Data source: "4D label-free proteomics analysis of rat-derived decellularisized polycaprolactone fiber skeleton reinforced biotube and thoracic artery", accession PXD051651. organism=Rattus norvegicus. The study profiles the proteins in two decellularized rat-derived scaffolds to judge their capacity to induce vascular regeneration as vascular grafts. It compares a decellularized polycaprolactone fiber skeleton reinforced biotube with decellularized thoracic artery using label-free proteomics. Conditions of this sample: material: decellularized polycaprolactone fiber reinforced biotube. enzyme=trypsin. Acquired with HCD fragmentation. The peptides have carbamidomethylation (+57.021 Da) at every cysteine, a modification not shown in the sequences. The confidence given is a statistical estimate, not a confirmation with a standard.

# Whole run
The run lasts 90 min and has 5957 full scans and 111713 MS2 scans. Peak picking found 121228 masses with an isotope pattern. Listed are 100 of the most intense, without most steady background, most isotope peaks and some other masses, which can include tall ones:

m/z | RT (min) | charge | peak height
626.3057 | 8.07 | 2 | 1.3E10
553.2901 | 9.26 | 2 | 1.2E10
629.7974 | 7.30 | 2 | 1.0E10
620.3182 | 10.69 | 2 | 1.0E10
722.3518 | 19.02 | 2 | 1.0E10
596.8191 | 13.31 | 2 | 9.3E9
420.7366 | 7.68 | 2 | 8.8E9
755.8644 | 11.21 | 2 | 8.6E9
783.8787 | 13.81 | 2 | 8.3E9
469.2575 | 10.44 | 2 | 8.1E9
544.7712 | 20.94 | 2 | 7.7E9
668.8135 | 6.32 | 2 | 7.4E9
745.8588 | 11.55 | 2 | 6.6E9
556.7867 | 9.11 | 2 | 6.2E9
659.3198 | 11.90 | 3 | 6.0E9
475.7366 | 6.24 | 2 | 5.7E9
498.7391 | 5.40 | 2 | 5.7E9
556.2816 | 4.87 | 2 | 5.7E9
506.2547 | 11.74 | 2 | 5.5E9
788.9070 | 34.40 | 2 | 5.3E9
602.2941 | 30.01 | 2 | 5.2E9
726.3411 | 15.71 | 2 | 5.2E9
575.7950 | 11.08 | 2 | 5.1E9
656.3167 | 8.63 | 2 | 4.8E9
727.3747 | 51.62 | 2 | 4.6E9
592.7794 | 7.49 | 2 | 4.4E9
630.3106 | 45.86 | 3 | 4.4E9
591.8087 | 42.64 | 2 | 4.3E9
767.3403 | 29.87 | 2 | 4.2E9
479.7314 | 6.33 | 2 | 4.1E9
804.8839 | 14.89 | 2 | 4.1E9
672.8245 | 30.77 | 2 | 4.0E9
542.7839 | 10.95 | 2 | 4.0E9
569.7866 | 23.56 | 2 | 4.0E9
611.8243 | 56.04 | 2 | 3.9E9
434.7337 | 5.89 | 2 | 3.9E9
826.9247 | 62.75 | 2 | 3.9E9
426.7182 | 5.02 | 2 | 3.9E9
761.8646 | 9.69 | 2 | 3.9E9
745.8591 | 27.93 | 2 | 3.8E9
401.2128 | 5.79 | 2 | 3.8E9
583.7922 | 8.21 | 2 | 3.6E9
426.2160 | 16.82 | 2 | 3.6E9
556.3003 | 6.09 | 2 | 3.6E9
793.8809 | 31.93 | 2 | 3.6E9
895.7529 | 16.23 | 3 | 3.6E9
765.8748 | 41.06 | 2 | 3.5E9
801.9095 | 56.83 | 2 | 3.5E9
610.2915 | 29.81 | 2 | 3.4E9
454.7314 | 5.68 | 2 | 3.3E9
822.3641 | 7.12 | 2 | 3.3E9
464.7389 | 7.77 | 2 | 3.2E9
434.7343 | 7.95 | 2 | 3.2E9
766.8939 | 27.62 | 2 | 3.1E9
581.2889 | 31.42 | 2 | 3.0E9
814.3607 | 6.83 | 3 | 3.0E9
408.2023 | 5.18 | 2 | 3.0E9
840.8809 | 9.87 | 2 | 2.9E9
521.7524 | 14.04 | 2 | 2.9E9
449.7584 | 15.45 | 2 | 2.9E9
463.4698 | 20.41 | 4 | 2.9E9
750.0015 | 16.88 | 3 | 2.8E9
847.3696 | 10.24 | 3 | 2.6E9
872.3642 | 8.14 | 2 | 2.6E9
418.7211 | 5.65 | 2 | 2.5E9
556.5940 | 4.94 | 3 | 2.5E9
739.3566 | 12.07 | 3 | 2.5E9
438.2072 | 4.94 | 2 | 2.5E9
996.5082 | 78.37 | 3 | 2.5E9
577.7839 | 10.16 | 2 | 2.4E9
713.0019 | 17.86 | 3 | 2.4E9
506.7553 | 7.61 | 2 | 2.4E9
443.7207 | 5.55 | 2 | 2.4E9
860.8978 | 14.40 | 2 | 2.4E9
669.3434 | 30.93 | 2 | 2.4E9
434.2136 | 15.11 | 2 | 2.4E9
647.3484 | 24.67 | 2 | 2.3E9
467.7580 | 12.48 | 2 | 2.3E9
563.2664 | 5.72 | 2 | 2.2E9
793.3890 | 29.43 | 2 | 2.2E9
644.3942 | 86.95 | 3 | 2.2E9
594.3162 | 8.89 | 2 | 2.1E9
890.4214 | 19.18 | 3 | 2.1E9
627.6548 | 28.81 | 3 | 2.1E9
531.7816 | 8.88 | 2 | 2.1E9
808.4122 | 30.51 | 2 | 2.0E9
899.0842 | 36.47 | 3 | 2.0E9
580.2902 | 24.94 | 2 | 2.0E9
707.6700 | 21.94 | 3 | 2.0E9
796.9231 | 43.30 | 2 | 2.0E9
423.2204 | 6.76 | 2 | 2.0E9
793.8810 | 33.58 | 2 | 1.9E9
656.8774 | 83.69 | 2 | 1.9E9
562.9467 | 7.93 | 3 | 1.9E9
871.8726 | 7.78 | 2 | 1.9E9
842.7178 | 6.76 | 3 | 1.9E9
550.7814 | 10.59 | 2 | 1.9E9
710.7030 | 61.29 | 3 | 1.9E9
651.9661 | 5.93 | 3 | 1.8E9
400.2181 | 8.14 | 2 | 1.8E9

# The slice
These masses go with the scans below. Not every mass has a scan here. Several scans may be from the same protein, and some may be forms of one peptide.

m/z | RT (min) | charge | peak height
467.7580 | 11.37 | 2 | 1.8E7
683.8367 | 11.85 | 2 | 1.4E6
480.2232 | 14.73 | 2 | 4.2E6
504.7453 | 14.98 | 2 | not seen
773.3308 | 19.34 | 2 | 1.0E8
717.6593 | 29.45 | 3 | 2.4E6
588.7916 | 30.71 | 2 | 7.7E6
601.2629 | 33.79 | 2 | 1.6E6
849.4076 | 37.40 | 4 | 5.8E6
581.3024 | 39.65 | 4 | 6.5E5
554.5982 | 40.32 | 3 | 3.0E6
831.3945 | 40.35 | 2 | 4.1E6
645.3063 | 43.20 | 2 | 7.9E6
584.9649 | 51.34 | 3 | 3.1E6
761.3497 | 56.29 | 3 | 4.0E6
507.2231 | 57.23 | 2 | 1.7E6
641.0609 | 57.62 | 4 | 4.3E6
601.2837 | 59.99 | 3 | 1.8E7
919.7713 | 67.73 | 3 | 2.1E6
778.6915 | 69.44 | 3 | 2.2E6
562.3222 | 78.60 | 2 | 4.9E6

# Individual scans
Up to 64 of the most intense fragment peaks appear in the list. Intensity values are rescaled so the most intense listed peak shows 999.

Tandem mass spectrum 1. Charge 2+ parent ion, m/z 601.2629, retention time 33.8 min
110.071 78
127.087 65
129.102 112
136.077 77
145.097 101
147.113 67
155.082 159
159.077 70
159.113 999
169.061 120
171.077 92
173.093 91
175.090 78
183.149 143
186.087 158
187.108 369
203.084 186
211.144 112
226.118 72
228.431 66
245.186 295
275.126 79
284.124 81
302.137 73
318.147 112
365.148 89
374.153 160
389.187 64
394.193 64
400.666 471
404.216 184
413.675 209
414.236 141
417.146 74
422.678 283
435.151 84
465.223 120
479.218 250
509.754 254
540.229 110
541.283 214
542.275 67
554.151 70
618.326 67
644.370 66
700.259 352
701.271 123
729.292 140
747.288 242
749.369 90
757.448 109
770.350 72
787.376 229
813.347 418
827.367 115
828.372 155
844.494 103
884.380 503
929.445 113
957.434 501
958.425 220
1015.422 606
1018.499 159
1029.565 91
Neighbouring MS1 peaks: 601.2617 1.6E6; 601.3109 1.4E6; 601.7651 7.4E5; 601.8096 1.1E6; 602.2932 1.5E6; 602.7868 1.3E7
Peak assignments:
129.102 → y(1)-H2O+
136.077 → imm(Y)
147.113 → y(1)+
159.113 → a(2)+
187.108 → b(2)+
318.147 → b(3)+
389.187 → b(4)+
540.229 → y(4)+
554.151 → internal CDYD
700.259 → y(5)+
813.347 → y(6)+
884.380 → y(7)+
1015.422 → y(8)+
Leading candidate: SVMAICDYDK
Confidence: 99%
Other candidates: n/a

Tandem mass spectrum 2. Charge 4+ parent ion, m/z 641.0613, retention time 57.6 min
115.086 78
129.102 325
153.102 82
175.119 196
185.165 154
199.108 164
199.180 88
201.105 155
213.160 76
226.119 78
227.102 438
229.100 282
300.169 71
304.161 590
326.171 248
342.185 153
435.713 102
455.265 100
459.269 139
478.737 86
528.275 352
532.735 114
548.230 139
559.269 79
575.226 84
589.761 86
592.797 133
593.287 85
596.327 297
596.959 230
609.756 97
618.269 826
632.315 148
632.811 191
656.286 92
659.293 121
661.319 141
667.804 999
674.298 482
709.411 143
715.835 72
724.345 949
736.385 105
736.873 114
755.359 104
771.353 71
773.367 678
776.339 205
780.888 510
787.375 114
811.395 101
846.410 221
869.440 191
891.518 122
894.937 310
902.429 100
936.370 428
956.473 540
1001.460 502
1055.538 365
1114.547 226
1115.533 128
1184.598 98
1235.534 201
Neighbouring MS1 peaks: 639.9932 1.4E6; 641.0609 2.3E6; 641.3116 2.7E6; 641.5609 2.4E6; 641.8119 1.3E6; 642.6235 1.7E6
Peak assignments:
175.119 → y(1)+
185.165 → internal LV-CO
201.105 → internal PM-CO
213.160 → internal LV
229.100 → internal PM
304.161 → y(2)+
326.171 → b(3)-NH3+
342.185 → internal PMI
435.713 → b(8)++
455.265 → internal PMIL
532.735 → y(8)++
548.230 → y(4)+
559.269 → b(5)+
589.761 → y(9)++
596.959 → y(15)+++
609.756 → y(10)-NH3++
618.269 → y(10)++
656.286 → b(6)-H2O+
659.293 → y(11)-NH3++
661.319 → y(5)+
667.804 → y(11)++
674.298 → b(6)+
715.835 → y(12)-NH3++
724.345 → y(12)++
755.359 → b(7)-H2O+
773.367 → b(7)+
776.339 → y(6)+
780.888 → y(13)++
846.410 → y(14)++
894.937 → y(15)++
936.370 → y(7)+
1001.460 → b(9)+
1114.547 → b(10)+
1235.534 → y(10)+
Leading candidate: VKDTDDVPMILVGNKCDLEDER
Confidence: 99%
Other candidates: n/a

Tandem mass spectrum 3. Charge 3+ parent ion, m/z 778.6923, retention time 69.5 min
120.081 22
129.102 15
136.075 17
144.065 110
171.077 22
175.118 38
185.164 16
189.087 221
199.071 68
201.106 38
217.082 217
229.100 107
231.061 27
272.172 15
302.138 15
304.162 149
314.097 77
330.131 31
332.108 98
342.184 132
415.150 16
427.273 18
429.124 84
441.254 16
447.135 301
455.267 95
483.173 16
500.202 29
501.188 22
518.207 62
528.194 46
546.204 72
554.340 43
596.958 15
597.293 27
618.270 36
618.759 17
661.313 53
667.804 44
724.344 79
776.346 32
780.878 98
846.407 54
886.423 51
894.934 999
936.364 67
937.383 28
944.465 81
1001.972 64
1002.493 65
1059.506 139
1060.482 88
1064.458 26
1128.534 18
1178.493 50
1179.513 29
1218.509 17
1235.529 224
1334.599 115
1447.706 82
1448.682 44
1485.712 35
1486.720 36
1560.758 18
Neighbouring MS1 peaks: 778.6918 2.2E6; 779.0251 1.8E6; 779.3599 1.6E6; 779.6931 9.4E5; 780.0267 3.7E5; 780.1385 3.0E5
Compared with scan 2, this peptide measures about 227.16 Da lighter. The peaks in common include that scan's y(7)+, y(10)+, y(10)++, y(11)++, y(12)++, y(13)++, y(14)++ and y(15)++. Shifted by that mass: that scan's b(5)+ to 332.108 (b(3)+ here), b(6)+ to 447.135 (b(4)+ here), b(7)+ to 546.204 (b(5)+ here).
Peak assignments:
175.118 → y(1)+
189.087 → a(2)+
199.071 → b(2)-H2O+
201.106 → internal PM-CO
217.082 → b(2)+
229.100 → internal PM
231.061 → internal DD
304.162 → y(2)+
314.097 → b(3)-H2O+
330.131 → internal DDV
332.108 → b(3)+
342.184 → internal PMI
429.124 → b(4)-H2O+
441.254 → internal VPMI
447.135 → b(4)+
455.267 → internal PMIL
518.207 → a(5)+
528.194 → b(5)-H2O+
546.204 → b(5)+
554.340 → internal PMILV
618.270 → y(10)++
661.313 → y(5)+
667.804 → y(11)++
724.344 → y(12)++
776.346 → y(6)+
780.878 → y(13)++
846.407 → y(14)++
886.423 → y(15)-NH3++
894.934 → y(15)++
936.364 → y(7)+
944.465 → y(16)++
1001.972 → y(17)++
1059.506 → y(18)++
1064.458 → y(8)+
1218.509 → y(10)-NH3+
1235.529 → y(10)+
1334.599 → y(11)+
1560.758 → y(13)+
Leading candidate: DTDDVPMILVGNKCDLEDER
Confidence: 99%
Other candidates: n/a

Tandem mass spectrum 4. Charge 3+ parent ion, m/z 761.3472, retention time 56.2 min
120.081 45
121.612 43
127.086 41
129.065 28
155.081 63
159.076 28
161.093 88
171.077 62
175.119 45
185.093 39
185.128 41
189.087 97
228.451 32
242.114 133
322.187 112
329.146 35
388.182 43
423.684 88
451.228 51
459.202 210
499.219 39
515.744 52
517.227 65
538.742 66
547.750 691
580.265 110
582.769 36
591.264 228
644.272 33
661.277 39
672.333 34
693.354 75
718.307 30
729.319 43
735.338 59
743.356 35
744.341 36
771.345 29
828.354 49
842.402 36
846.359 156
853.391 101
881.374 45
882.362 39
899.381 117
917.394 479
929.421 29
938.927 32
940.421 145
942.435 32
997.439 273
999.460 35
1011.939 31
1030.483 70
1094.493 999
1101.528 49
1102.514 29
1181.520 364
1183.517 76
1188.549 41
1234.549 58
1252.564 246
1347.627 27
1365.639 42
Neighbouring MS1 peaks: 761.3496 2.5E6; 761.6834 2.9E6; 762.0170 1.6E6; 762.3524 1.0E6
Peak assignments:
120.081 → imm(F)
127.086 → internal PG-CO
129.065 → internal AG
155.081 → internal PG
159.076 → internal SA
161.093 → a(2)+
171.077 → b(2)-H2O+
175.119 → y(1)+
185.093 → internal SP
185.128 → internal AL
189.087 → b(2)+
242.114 → b(3)-H2O+
322.187 → y(2)+
329.146 → internal SPGS
451.228 → y(3)+
499.219 → y(8)++
538.742 → y(9)-H2O++
547.750 → y(9)++
580.265 → y(4)+
591.264 → y(10)++
644.272 → internal PGSCLE
661.277 → b(8)+
693.354 → y(5)+
718.307 → b(9)+
828.354 → b(10)-H2O+
846.359 → b(10)+
853.391 → y(6)+
899.381 → b(11)-H2O+
917.394 → b(11)+
940.421 → y(7)+
997.439 → y(8)+
1030.483 → b(12)+
1094.493 → y(9)+
1101.528 → b(13)+
1181.520 → y(10)+
1188.549 → b(14)+
1234.549 → y(11)-H2O+
1252.564 → y(11)+
1347.627 → y(12)-H2O+
1365.639 → y(12)+
Leading candidate: TSAGSEGAGQALASPGSCLEEFR
Confidence: 99%
Other candidates: n/a

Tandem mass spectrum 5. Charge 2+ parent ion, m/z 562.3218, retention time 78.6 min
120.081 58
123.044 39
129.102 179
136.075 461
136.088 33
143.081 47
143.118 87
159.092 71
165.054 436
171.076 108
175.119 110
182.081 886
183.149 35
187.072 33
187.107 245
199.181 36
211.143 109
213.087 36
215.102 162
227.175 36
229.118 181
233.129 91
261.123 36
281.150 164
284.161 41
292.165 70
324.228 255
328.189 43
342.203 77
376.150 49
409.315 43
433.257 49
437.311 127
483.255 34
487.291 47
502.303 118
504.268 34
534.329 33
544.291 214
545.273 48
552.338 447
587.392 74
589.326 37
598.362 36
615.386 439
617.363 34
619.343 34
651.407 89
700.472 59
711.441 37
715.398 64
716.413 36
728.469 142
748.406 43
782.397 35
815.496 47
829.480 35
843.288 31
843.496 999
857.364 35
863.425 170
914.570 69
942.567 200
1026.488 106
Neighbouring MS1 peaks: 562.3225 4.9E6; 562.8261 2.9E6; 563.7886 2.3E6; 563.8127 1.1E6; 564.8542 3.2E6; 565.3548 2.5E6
Peak assignments:
136.075 → imm(Y)
182.081 → y(1)+
183.149 → internal PL-CO
187.107 → internal DV-CO
199.181 → internal LL-CO
211.143 → internal PL
215.102 → internal DV
227.175 → internal LL
229.118 → internal ID
233.129 → internal YP-CO
261.123 → internal YP
281.150 → y(2)+
292.165 → b(2)+
324.228 → internal PLL
328.189 → internal IDV
342.203 → internal LID
437.311 → internal PLLI
487.291 → internal YPLL
502.303 → b(4)+
552.338 → internal PLLID
587.392 → a(5)+
598.362 → b(5)-NH3+
615.386 → b(5)+
651.407 → internal PLLIDV
700.472 → a(6)+
711.441 → b(6)-NH3+
728.469 → b(6)+
815.496 → a(7)+
843.496 → b(7)+
914.570 → a(8)+
942.567 → b(8)+
Leading candidate: KYPLLIDVY
Confidence: 99%
Other candidates: n/a

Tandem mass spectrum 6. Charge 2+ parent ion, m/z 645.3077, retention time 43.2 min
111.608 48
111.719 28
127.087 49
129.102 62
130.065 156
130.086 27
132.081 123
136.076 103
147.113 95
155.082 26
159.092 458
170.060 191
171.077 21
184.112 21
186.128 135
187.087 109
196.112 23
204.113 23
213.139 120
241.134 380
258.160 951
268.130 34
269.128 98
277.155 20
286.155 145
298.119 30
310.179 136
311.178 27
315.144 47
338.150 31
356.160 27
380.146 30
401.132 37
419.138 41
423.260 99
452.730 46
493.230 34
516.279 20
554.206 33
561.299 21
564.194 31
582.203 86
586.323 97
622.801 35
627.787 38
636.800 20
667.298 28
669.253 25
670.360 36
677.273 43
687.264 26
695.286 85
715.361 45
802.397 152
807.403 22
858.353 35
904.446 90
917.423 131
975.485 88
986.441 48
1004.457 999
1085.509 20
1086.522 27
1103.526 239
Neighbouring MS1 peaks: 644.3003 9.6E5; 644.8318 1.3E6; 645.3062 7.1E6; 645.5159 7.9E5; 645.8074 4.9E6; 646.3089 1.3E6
Peak assignments:
129.102 → y(1)-H2O+
130.086 → y(1)-NH3+
136.076 → imm(Y)
147.113 → y(1)+
159.092 → imm(W)
258.160 → a(2)+
277.155 → internal YL
286.155 → b(2)+
310.179 → y(2)+
380.146 → internal SEY
419.138 → internal SDSE
423.260 → y(3)+
493.230 → internal SEYL
586.323 → y(4)+
715.361 → y(5)+
802.397 → y(6)+
917.423 → y(7)+
986.441 → y(8)-H2O+
1004.457 → y(8)+
1085.509 → y(9)-H2O+
1103.526 → y(9)+
Leading candidate: WVSDSEYLYK
Confidence: 99%
Other candidates: n/a

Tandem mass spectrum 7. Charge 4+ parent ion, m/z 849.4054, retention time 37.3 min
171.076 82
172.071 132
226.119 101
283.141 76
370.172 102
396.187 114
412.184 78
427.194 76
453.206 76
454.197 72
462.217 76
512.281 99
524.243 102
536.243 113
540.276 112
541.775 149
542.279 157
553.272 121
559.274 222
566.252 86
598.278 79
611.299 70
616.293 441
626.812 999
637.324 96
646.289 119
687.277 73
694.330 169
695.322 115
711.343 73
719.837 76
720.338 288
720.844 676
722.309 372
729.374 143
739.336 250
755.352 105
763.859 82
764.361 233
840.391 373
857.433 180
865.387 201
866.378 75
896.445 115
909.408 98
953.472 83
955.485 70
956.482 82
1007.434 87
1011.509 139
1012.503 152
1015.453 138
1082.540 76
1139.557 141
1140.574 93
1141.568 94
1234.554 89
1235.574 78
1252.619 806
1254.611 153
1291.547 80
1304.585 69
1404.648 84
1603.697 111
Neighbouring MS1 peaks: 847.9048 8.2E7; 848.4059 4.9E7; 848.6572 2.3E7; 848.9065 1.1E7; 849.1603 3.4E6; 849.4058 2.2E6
Peak assignments: no assignments
Leading candidate: no confident match

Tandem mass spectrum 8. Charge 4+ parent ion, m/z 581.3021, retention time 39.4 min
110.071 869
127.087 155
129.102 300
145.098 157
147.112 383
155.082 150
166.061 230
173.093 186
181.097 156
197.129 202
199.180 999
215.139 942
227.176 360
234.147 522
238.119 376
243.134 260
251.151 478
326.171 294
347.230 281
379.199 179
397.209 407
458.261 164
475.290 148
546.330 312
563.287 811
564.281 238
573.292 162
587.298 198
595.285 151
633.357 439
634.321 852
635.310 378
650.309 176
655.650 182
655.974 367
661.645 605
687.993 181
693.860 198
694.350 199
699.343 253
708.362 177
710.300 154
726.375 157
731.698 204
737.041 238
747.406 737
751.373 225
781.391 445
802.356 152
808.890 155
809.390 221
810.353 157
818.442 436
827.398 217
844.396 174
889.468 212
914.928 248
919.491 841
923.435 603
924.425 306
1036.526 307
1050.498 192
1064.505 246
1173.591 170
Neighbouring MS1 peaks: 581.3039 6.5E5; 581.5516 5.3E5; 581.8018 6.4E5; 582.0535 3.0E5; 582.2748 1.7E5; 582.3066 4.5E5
Peak assignments:
110.071 → imm(H)
129.102 → y(1)-H2O+
145.098 → internal TA-CO
147.112 → y(1)+
155.082 → internal TA-H2O
173.093 → internal TA
199.180 → a(2)+
227.176 → b(2)+
234.147 → y(2)+
251.151 → internal IH
347.230 → y(3)+
458.261 → y(4)-NH3+
475.290 → y(4)+
546.330 → y(5)+
587.298 → y(10)++
633.357 → y(6)+
635.310 → b(12)-NH3++
661.645 → y(18)+++
693.860 → y(12)++
699.343 → y(19)+++
708.362 → b(13)-H2O++
737.041 → y(20)+++
751.373 → y(13)++
781.391 → b(14)++
808.890 → y(14)++
809.390 → y(14)++ iso1
844.396 → y(15)++
889.468 → y(8)+
914.928 → y(17)-NH3++
923.435 → y(17)++
1036.526 → y(9)+
1173.591 → y(10)+
Leading candidate: LLIHGTADDNVHFQQSAQISK
Confidence: 99%
Other candidates: n/a

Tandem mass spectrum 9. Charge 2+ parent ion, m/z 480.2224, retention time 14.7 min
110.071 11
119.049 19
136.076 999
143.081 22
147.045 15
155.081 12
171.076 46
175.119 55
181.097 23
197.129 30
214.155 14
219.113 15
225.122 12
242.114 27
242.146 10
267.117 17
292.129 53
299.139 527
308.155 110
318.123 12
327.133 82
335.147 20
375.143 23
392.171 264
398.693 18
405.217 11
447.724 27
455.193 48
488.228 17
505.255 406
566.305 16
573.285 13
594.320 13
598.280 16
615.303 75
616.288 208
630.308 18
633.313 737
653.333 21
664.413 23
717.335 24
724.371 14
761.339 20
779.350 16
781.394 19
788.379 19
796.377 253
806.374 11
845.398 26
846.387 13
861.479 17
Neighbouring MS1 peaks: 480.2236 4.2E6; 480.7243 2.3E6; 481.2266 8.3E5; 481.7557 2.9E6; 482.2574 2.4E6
Peak assignments:
136.076 → imm(Y)
175.119 → y(1)+
292.129 → internal YQ
299.139 → a(2)+
318.123 → y(2)-NH3+
327.133 → b(2)+
335.147 → y(2)+
375.143 → y(3)-NH3+
392.171 → y(3)+
398.693 → y(6)++
455.193 → b(3)+
488.228 → y(4)-NH3+
505.255 → y(4)+
616.288 → y(5)-NH3+
633.313 → y(5)+
779.350 → y(6)-NH3+
796.377 → y(6)+
Leading candidate: YYQLGCR
Confidence: 99%
Other candidates: n/a

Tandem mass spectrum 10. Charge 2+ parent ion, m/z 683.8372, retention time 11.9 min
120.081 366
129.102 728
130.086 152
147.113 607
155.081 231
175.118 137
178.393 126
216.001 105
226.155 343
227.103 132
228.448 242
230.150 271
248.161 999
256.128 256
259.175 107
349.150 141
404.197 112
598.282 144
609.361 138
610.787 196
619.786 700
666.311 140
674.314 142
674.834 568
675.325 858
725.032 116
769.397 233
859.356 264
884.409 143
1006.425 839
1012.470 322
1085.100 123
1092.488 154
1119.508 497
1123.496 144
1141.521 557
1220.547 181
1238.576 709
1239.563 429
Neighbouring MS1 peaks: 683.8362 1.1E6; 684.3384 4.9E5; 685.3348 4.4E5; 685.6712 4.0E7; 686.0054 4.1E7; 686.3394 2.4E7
Peak assignments:
120.081 → imm(F)
129.102 → y(1)-H2O+
130.086 → y(1)-NH3+
147.113 → y(1)+
226.155 → b(2)+
227.103 → internal PE
230.150 → y(2)-H2O+
248.161 → y(2)+
598.282 → b(5)+
609.361 → y(5)+
610.787 → b(10)++
619.786 → y(10)++
674.834 → precursor-H2O++
675.325 → precursor-NH3++
769.397 → y(6)+
859.356 → b(7)+
884.409 → y(7)+
1006.425 → b(8)+
1012.470 → y(8)+
1119.508 → b(9)+
1123.496 → y(9)-H2O+
1141.521 → y(9)+
1220.547 → b(10)+
1238.576 → y(10)+
Leading candidate: KPEQDCTFITK
Confidence: 99%
Other candidates: n/a

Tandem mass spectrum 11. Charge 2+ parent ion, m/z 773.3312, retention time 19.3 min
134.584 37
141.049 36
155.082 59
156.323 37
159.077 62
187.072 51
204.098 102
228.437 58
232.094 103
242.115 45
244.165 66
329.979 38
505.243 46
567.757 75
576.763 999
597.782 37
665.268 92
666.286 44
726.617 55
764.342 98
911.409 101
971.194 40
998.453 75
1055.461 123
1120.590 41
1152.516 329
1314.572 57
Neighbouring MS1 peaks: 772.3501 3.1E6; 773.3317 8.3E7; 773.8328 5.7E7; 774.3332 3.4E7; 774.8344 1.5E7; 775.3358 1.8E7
Peak assignments: no assignments
Leading candidate: unassigned

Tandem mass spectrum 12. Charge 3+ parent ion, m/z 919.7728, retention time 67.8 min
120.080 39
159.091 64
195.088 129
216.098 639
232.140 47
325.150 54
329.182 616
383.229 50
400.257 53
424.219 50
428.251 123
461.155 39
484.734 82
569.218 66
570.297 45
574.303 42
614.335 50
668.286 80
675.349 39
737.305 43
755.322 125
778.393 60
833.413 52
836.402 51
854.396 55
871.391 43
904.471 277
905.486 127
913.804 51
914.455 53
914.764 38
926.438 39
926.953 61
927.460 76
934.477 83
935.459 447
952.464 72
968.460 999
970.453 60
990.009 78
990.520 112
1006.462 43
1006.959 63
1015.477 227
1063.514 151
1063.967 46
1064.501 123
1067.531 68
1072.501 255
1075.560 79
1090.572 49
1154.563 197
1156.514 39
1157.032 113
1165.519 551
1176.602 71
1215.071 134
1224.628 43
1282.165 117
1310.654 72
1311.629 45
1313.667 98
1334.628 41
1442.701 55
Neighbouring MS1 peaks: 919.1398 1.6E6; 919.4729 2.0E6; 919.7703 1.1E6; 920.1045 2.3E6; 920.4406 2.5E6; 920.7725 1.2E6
Peak assignments:
159.091 → imm(W)
216.098 → b(2)+
232.140 → y(2)+
329.182 → b(3)+
400.257 → a(4)+
428.251 → b(4)+
574.303 → y(5)+
614.335 → b(5)+
675.349 → y(6)+
833.413 → y(8)+
836.402 → y(15)++
871.391 → b(7)-NH3+
926.438 → y(17)-H2O++
926.953 → y(17)-NH3++
927.460 → y(17)-NH3++ iso1
934.477 → y(9)+
935.459 → y(17)++
1006.462 → b(17)++
1006.959 → y(18)-NH3++
1015.477 → y(18)++
1063.514 → y(10)+
1063.967 → y(19)-NH3++
1072.501 → y(19)++
1156.514 → y(20)-H2O++
1157.032 → y(20)-NH3++
1165.519 → y(20)++
1176.602 → y(11)+
1215.071 → y(21)++
1313.667 → y(12)+
1442.701 → y(13)+
Leading candidate: TNLVWNCPTTQEHIETSATGWVGR
Confidence: 99%
Other candidates: n/a

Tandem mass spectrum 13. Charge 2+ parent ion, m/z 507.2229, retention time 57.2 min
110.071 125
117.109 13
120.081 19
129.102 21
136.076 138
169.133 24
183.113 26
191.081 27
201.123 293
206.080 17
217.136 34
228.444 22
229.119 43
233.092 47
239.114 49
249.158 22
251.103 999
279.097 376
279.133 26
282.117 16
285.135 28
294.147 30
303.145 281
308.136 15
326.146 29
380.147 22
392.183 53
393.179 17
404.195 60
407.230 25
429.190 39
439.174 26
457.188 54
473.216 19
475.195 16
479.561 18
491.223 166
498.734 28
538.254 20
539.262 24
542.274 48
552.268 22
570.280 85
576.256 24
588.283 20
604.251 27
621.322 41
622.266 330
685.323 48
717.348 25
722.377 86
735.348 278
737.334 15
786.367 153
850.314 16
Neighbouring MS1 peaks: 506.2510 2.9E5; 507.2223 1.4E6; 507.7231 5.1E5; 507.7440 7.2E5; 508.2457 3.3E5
Peak assignments:
110.071 → imm(H)
120.081 → imm(F)
136.076 → imm(Y)
239.114 → internal TH
251.103 → a(2)+
279.097 → b(2)+
285.135 → y(2)-H2O+
303.145 → y(2)+
308.136 → internal STH-H2O
326.146 → internal STH
392.183 → b(3)+
404.195 → y(3)+
457.188 → internal MSTH
473.216 → y(4)-H2O+
491.223 → y(4)+
604.251 → y(5)-H2O+
622.266 → y(5)+
735.348 → y(6)+
Leading candidate: DYLMSTHF
Confidence: 99%
Other candidates: n/a

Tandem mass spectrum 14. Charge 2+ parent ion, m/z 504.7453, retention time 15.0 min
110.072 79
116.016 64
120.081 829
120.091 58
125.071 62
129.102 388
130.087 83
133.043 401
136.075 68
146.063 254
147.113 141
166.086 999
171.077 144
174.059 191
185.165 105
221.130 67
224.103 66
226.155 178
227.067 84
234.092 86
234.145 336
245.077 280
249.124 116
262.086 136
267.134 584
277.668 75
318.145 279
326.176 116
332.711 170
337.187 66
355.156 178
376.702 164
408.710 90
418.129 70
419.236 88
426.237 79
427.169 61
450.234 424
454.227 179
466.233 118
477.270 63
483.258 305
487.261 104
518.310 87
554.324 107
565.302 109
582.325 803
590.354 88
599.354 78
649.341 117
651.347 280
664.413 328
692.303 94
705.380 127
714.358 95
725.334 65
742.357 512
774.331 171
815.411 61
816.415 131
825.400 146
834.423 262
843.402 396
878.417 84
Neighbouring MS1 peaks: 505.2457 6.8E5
Peak assignments:
120.081 → imm(F)
133.043 → imm(C(cam))
166.086 → y(1)+
226.155 → b(2)+
234.092 → internal CT-CO
249.124 → y(2)-H2O+
262.086 → internal CT
267.134 → y(2)+
337.187 → b(3)-H2O+
427.169 → y(3)+
454.227 → internal PEQV
466.233 → b(4)-NH3+
483.258 → b(4)+
565.302 → b(5)-NH3+
582.325 → b(5)+
714.358 → a(6)+
725.334 → b(6)-NH3+
742.357 → b(6)+
815.411 → a(7)+
825.400 → b(7)-H2O+
843.402 → b(7)+
Leading candidate: KPEQVCTF
Confidence: 98%
Other candidates: n/a

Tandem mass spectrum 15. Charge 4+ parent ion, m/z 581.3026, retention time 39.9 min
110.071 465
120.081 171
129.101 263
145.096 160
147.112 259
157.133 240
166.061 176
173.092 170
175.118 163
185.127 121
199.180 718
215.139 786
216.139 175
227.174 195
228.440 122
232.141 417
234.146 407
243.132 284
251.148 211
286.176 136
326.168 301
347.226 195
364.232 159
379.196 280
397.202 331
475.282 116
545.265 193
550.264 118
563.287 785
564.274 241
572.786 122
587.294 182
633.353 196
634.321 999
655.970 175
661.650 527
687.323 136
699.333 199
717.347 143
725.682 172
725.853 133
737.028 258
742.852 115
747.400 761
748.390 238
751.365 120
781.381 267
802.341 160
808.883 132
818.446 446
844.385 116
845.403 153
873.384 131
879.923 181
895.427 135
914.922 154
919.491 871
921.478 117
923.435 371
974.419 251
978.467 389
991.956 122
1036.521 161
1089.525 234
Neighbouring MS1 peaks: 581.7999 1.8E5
Same precursor as scan 8 and at about the same time. Recurring here: scan 8's y(10)++, y(13)++, y(14)++, y(15)++, y(17)++, y(18)+++, y(19)+++ and y(20)+++.
Peak assignments:
110.071 → imm(H)
120.081 → imm(F)
129.101 → y(1)-H2O+
147.112 → y(1)+
199.180 → a(2)+
227.174 → b(2)+
234.146 → y(2)+
347.226 → y(3)+
364.232 → internal LIH
475.282 → y(4)+
587.294 → y(10)++
633.353 → y(6)+
661.650 → y(18)+++
699.333 → y(19)+++
717.347 → b(13)++
737.028 → y(20)+++
742.852 → y(13)-NH3++
751.365 → y(13)++
781.381 → b(14)++
808.883 → y(14)++
844.385 → y(15)++
845.403 → b(15)++
879.923 → b(16)-H2O++
914.922 → y(17)-NH3++
923.435 → y(17)++
991.956 → y(18)++
1036.521 → b(19)-NH3++
Leading candidate: LLIHGTADDNVHFQQSAQISK
Confidence: 99%
Other candidates: n/a

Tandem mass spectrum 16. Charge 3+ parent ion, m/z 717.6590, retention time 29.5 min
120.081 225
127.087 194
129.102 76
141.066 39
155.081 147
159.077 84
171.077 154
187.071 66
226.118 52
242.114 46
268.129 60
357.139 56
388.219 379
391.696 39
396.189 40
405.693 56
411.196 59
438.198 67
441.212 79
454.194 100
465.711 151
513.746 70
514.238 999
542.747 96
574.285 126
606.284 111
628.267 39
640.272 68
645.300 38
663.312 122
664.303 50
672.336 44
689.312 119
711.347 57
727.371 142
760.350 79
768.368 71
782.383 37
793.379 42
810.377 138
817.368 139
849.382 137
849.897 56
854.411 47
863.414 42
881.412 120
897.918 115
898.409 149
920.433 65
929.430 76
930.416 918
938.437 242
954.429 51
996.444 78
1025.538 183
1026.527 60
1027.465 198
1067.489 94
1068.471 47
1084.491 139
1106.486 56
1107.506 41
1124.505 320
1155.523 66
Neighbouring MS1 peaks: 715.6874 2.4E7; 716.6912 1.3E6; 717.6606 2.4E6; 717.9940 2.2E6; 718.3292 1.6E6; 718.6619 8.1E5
Peak assignments: no assignments
Leading candidate: no peptide assigned

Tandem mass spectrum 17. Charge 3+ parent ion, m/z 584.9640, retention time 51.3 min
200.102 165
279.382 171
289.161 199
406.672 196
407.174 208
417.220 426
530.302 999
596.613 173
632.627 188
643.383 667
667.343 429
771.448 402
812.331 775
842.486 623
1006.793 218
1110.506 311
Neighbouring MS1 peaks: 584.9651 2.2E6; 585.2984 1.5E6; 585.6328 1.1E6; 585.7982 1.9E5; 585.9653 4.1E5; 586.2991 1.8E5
Peak assignments:
200.102 → internal AQ
289.161 → y(3)+
406.672 → b(7)++
417.220 → y(4)+
530.302 → y(5)+
643.383 → y(6)+
771.448 → y(7)+
812.331 → b(7)+
842.486 → y(8)+
1110.506 → b(10)+
Leading candidate: ACHVTNEVAQLIQGGR
Confidence: 90%
Other candidates: n/a

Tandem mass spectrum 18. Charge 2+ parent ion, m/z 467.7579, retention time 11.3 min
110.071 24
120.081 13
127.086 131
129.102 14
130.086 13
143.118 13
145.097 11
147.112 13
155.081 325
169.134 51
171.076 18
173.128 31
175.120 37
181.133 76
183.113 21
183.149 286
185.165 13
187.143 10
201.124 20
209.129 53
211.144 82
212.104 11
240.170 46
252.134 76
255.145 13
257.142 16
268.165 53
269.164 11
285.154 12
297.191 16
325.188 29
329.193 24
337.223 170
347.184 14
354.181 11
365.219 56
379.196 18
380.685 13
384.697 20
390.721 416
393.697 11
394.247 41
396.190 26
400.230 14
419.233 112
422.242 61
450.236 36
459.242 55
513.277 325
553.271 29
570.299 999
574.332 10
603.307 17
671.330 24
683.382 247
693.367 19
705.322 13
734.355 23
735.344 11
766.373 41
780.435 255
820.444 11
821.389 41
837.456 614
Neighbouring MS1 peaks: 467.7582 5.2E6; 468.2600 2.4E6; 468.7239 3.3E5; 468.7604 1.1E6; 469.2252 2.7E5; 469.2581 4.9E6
Peak assignments:
127.086 → a(2)+
155.081 → b(2)+
175.120 → y(1)+
183.149 → internal LP-CO
211.144 → internal LP
240.170 → a(3)+
252.134 → internal PGP
255.145 → y(2)-NH3+
257.142 → y(5)++
268.165 → b(3)+
325.188 → internal GLPG
329.193 → y(3)+
337.223 → a(4)+
365.219 → b(4)+
390.721 → y(8)++
394.247 → a(5)+
396.190 → internal PGSPG
419.233 → y(9)++
422.242 → b(5)+
459.242 → precursor-NH3++
513.277 → y(5)+
553.271 → y(6)-NH3+
570.299 → y(6)+
780.435 → y(8)+
837.456 → y(9)+
Leading candidate: PGLPGSPGPR
Confidence: 98%
Other candidates: n/a

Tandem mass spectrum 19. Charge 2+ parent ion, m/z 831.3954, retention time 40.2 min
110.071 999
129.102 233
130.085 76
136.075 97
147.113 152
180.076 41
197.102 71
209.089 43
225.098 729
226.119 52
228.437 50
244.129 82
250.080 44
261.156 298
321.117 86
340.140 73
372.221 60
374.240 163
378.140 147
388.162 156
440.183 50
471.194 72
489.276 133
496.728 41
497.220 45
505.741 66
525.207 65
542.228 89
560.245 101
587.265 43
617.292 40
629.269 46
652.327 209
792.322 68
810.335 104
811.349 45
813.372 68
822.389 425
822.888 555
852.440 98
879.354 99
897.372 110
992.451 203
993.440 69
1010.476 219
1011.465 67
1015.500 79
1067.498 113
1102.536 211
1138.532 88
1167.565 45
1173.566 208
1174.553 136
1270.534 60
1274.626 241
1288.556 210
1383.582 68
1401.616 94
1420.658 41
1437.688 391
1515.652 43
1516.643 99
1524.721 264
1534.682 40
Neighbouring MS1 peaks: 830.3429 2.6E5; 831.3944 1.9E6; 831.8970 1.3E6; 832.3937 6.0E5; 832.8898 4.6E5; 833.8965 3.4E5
Peak assignments:
110.071 → imm(H)
129.102 → y(1)-H2O+
130.085 → y(1)-NH3+
136.075 → imm(Y)
147.113 → y(1)+
197.102 → a(2)+
225.098 → b(2)+
244.129 → y(2)-NH3+
261.156 → y(2)+
374.240 → y(3)+
388.162 → b(3)+
440.183 → b(8)-H2O++
471.194 → b(4)-H2O+
489.276 → y(4)+
496.728 → b(9)-H2O++
505.741 → b(9)++
542.228 → b(5)-H2O+
560.245 → b(5)+
587.265 → b(10)++
629.269 → b(6)-H2O+
652.327 → y(5)+
792.322 → b(7)-H2O+
810.335 → b(7)+
822.389 → precursor-H2O++
822.888 → precursor-NH3++
852.440 → y(7)+
879.354 → b(8)-H2O+
897.372 → b(8)+
992.451 → b(9)-H2O+
1010.476 → b(9)+
1015.500 → y(8)+
1102.536 → y(9)+
1173.566 → y(10)+
1270.534 → b(11)-H2O+
1274.626 → y(11)+
1288.556 → b(11)+
1401.616 → b(12)+
1420.658 → y(12)-NH3+
1437.688 → y(12)+
1515.652 → b(13)+
1524.721 → y(13)+
Leading candidate: HSYTASYSIYDLNK
Confidence: 99%
Other candidates: n/a

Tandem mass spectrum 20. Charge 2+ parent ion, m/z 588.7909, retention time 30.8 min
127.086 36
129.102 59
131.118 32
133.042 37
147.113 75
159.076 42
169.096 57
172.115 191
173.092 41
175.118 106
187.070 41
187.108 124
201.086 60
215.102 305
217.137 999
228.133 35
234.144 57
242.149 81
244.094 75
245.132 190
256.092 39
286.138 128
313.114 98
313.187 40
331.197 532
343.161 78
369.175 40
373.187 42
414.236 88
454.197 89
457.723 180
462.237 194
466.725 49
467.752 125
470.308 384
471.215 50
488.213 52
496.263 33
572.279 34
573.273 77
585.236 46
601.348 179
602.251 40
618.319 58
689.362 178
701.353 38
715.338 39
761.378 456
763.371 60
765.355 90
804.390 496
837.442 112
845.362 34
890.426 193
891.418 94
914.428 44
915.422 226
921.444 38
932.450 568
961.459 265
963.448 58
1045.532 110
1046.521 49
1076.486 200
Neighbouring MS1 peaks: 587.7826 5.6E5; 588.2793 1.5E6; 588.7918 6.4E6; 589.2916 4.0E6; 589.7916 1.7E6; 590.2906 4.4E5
Peak assignments:
129.102 → y(1)-H2O+
147.113 → y(1)+
217.137 → a(2)+
228.133 → internal VQ
234.144 → y(2)+
242.149 → internal LQ
244.094 → internal QD
245.132 → b(2)+
313.187 → y(3)-H2O+
331.197 → y(3)+
343.161 → internal QDV
373.187 → b(3)+
457.723 → y(8)-H2O++
462.237 → y(4)+
466.725 → y(8)++
471.215 → internal QDVQ
488.213 → b(4)+
572.279 → y(5)-H2O+
573.273 → y(5)-NH3+
689.362 → y(6)+
715.338 → b(6)+
804.390 → y(7)+
914.428 → y(8)-H2O+
915.422 → y(8)-NH3+
932.450 → y(8)+
1045.532 → y(9)+
Leading candidate: MLQDVQMPSK
Confidence: 99%
Other candidates: n/a
Probably co-isolated: VDAECMPVVR (2+, m/z 588.28): y(1)+ 175.118, b(2)+ 215.102, b(3)+ 286.138, y(4)+ 470.308, y(5)+ 601.348, y(6)+ 761.378, y(7)+ 890.426, y(8)+ 961.459, y(9)+ 1076.486

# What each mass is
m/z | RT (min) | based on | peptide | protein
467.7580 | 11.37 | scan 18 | PGLPGSPGPR | Col4a3
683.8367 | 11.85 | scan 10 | KPEQDCTFITK | a variant or close relative of Dpp4
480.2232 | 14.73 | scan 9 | YYQLGCR | Dpp4
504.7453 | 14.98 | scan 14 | KPEQVCTF | Dpp4
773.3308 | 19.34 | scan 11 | unknown | -
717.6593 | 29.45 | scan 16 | unknown | -
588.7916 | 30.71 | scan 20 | MLQDVQMPSK | Dpp4
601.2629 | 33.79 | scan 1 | SVMAICDYDK | Dpp4
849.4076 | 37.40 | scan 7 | unknown | -
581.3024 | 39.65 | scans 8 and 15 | LLIHGTADDNVHFQQSAQISK | Dpp4
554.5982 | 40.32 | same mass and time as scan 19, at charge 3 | HSYTASYSIYDLNK | Dpp4
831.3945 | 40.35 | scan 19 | HSYTASYSIYDLNK | Dpp4
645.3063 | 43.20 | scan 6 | WVSDSEYLYK | Dpp4
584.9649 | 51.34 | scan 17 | ACHVTNEVAQLIQGGR | Mpc1
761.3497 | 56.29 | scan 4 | TSAGSEGAGQALASPGSCLEEFR | Col4a3
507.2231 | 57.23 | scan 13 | DYLMSTHF | Mpc1
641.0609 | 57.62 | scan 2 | VKDTDDVPMILVGNKCDLEDER | Rap1b
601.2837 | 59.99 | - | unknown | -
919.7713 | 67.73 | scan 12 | TNLVWNCPTTQEHIETSATGWVGR | a variant or close relative of Dpp4
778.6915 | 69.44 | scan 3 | DTDDVPMILVGNKCDLEDER | Rap1b
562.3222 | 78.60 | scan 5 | KYPLLIDVY | Dpp4

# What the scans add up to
- Scans 1, 5, 6, 8, 9, 10, 12, 14, 15, 19 and 20: 10 peptides of Dipeptidyl peptidase 4 (Dpp4, P14740) or of its close relatives.
- Scans 2 and 3: 2 peptides of Ras-related protein Rap-1b (Rap1b, Q62636). These scans cover residues 103-124 of its 184 residues.
- Scans 4 and 18: 2 peptides of Collagen type IV alpha 3 chain (Col4a3, A0ABK0LX72). These scans cover residues 987-996 and 1588-1610 of its 1671 residues.
- Scans 13 and 17: 2 peptides of Mitochondrial pyruvate carrier 1 (Mpc1, P63031). These scans cover residues 20-27 and 82-97 of its 109 residues.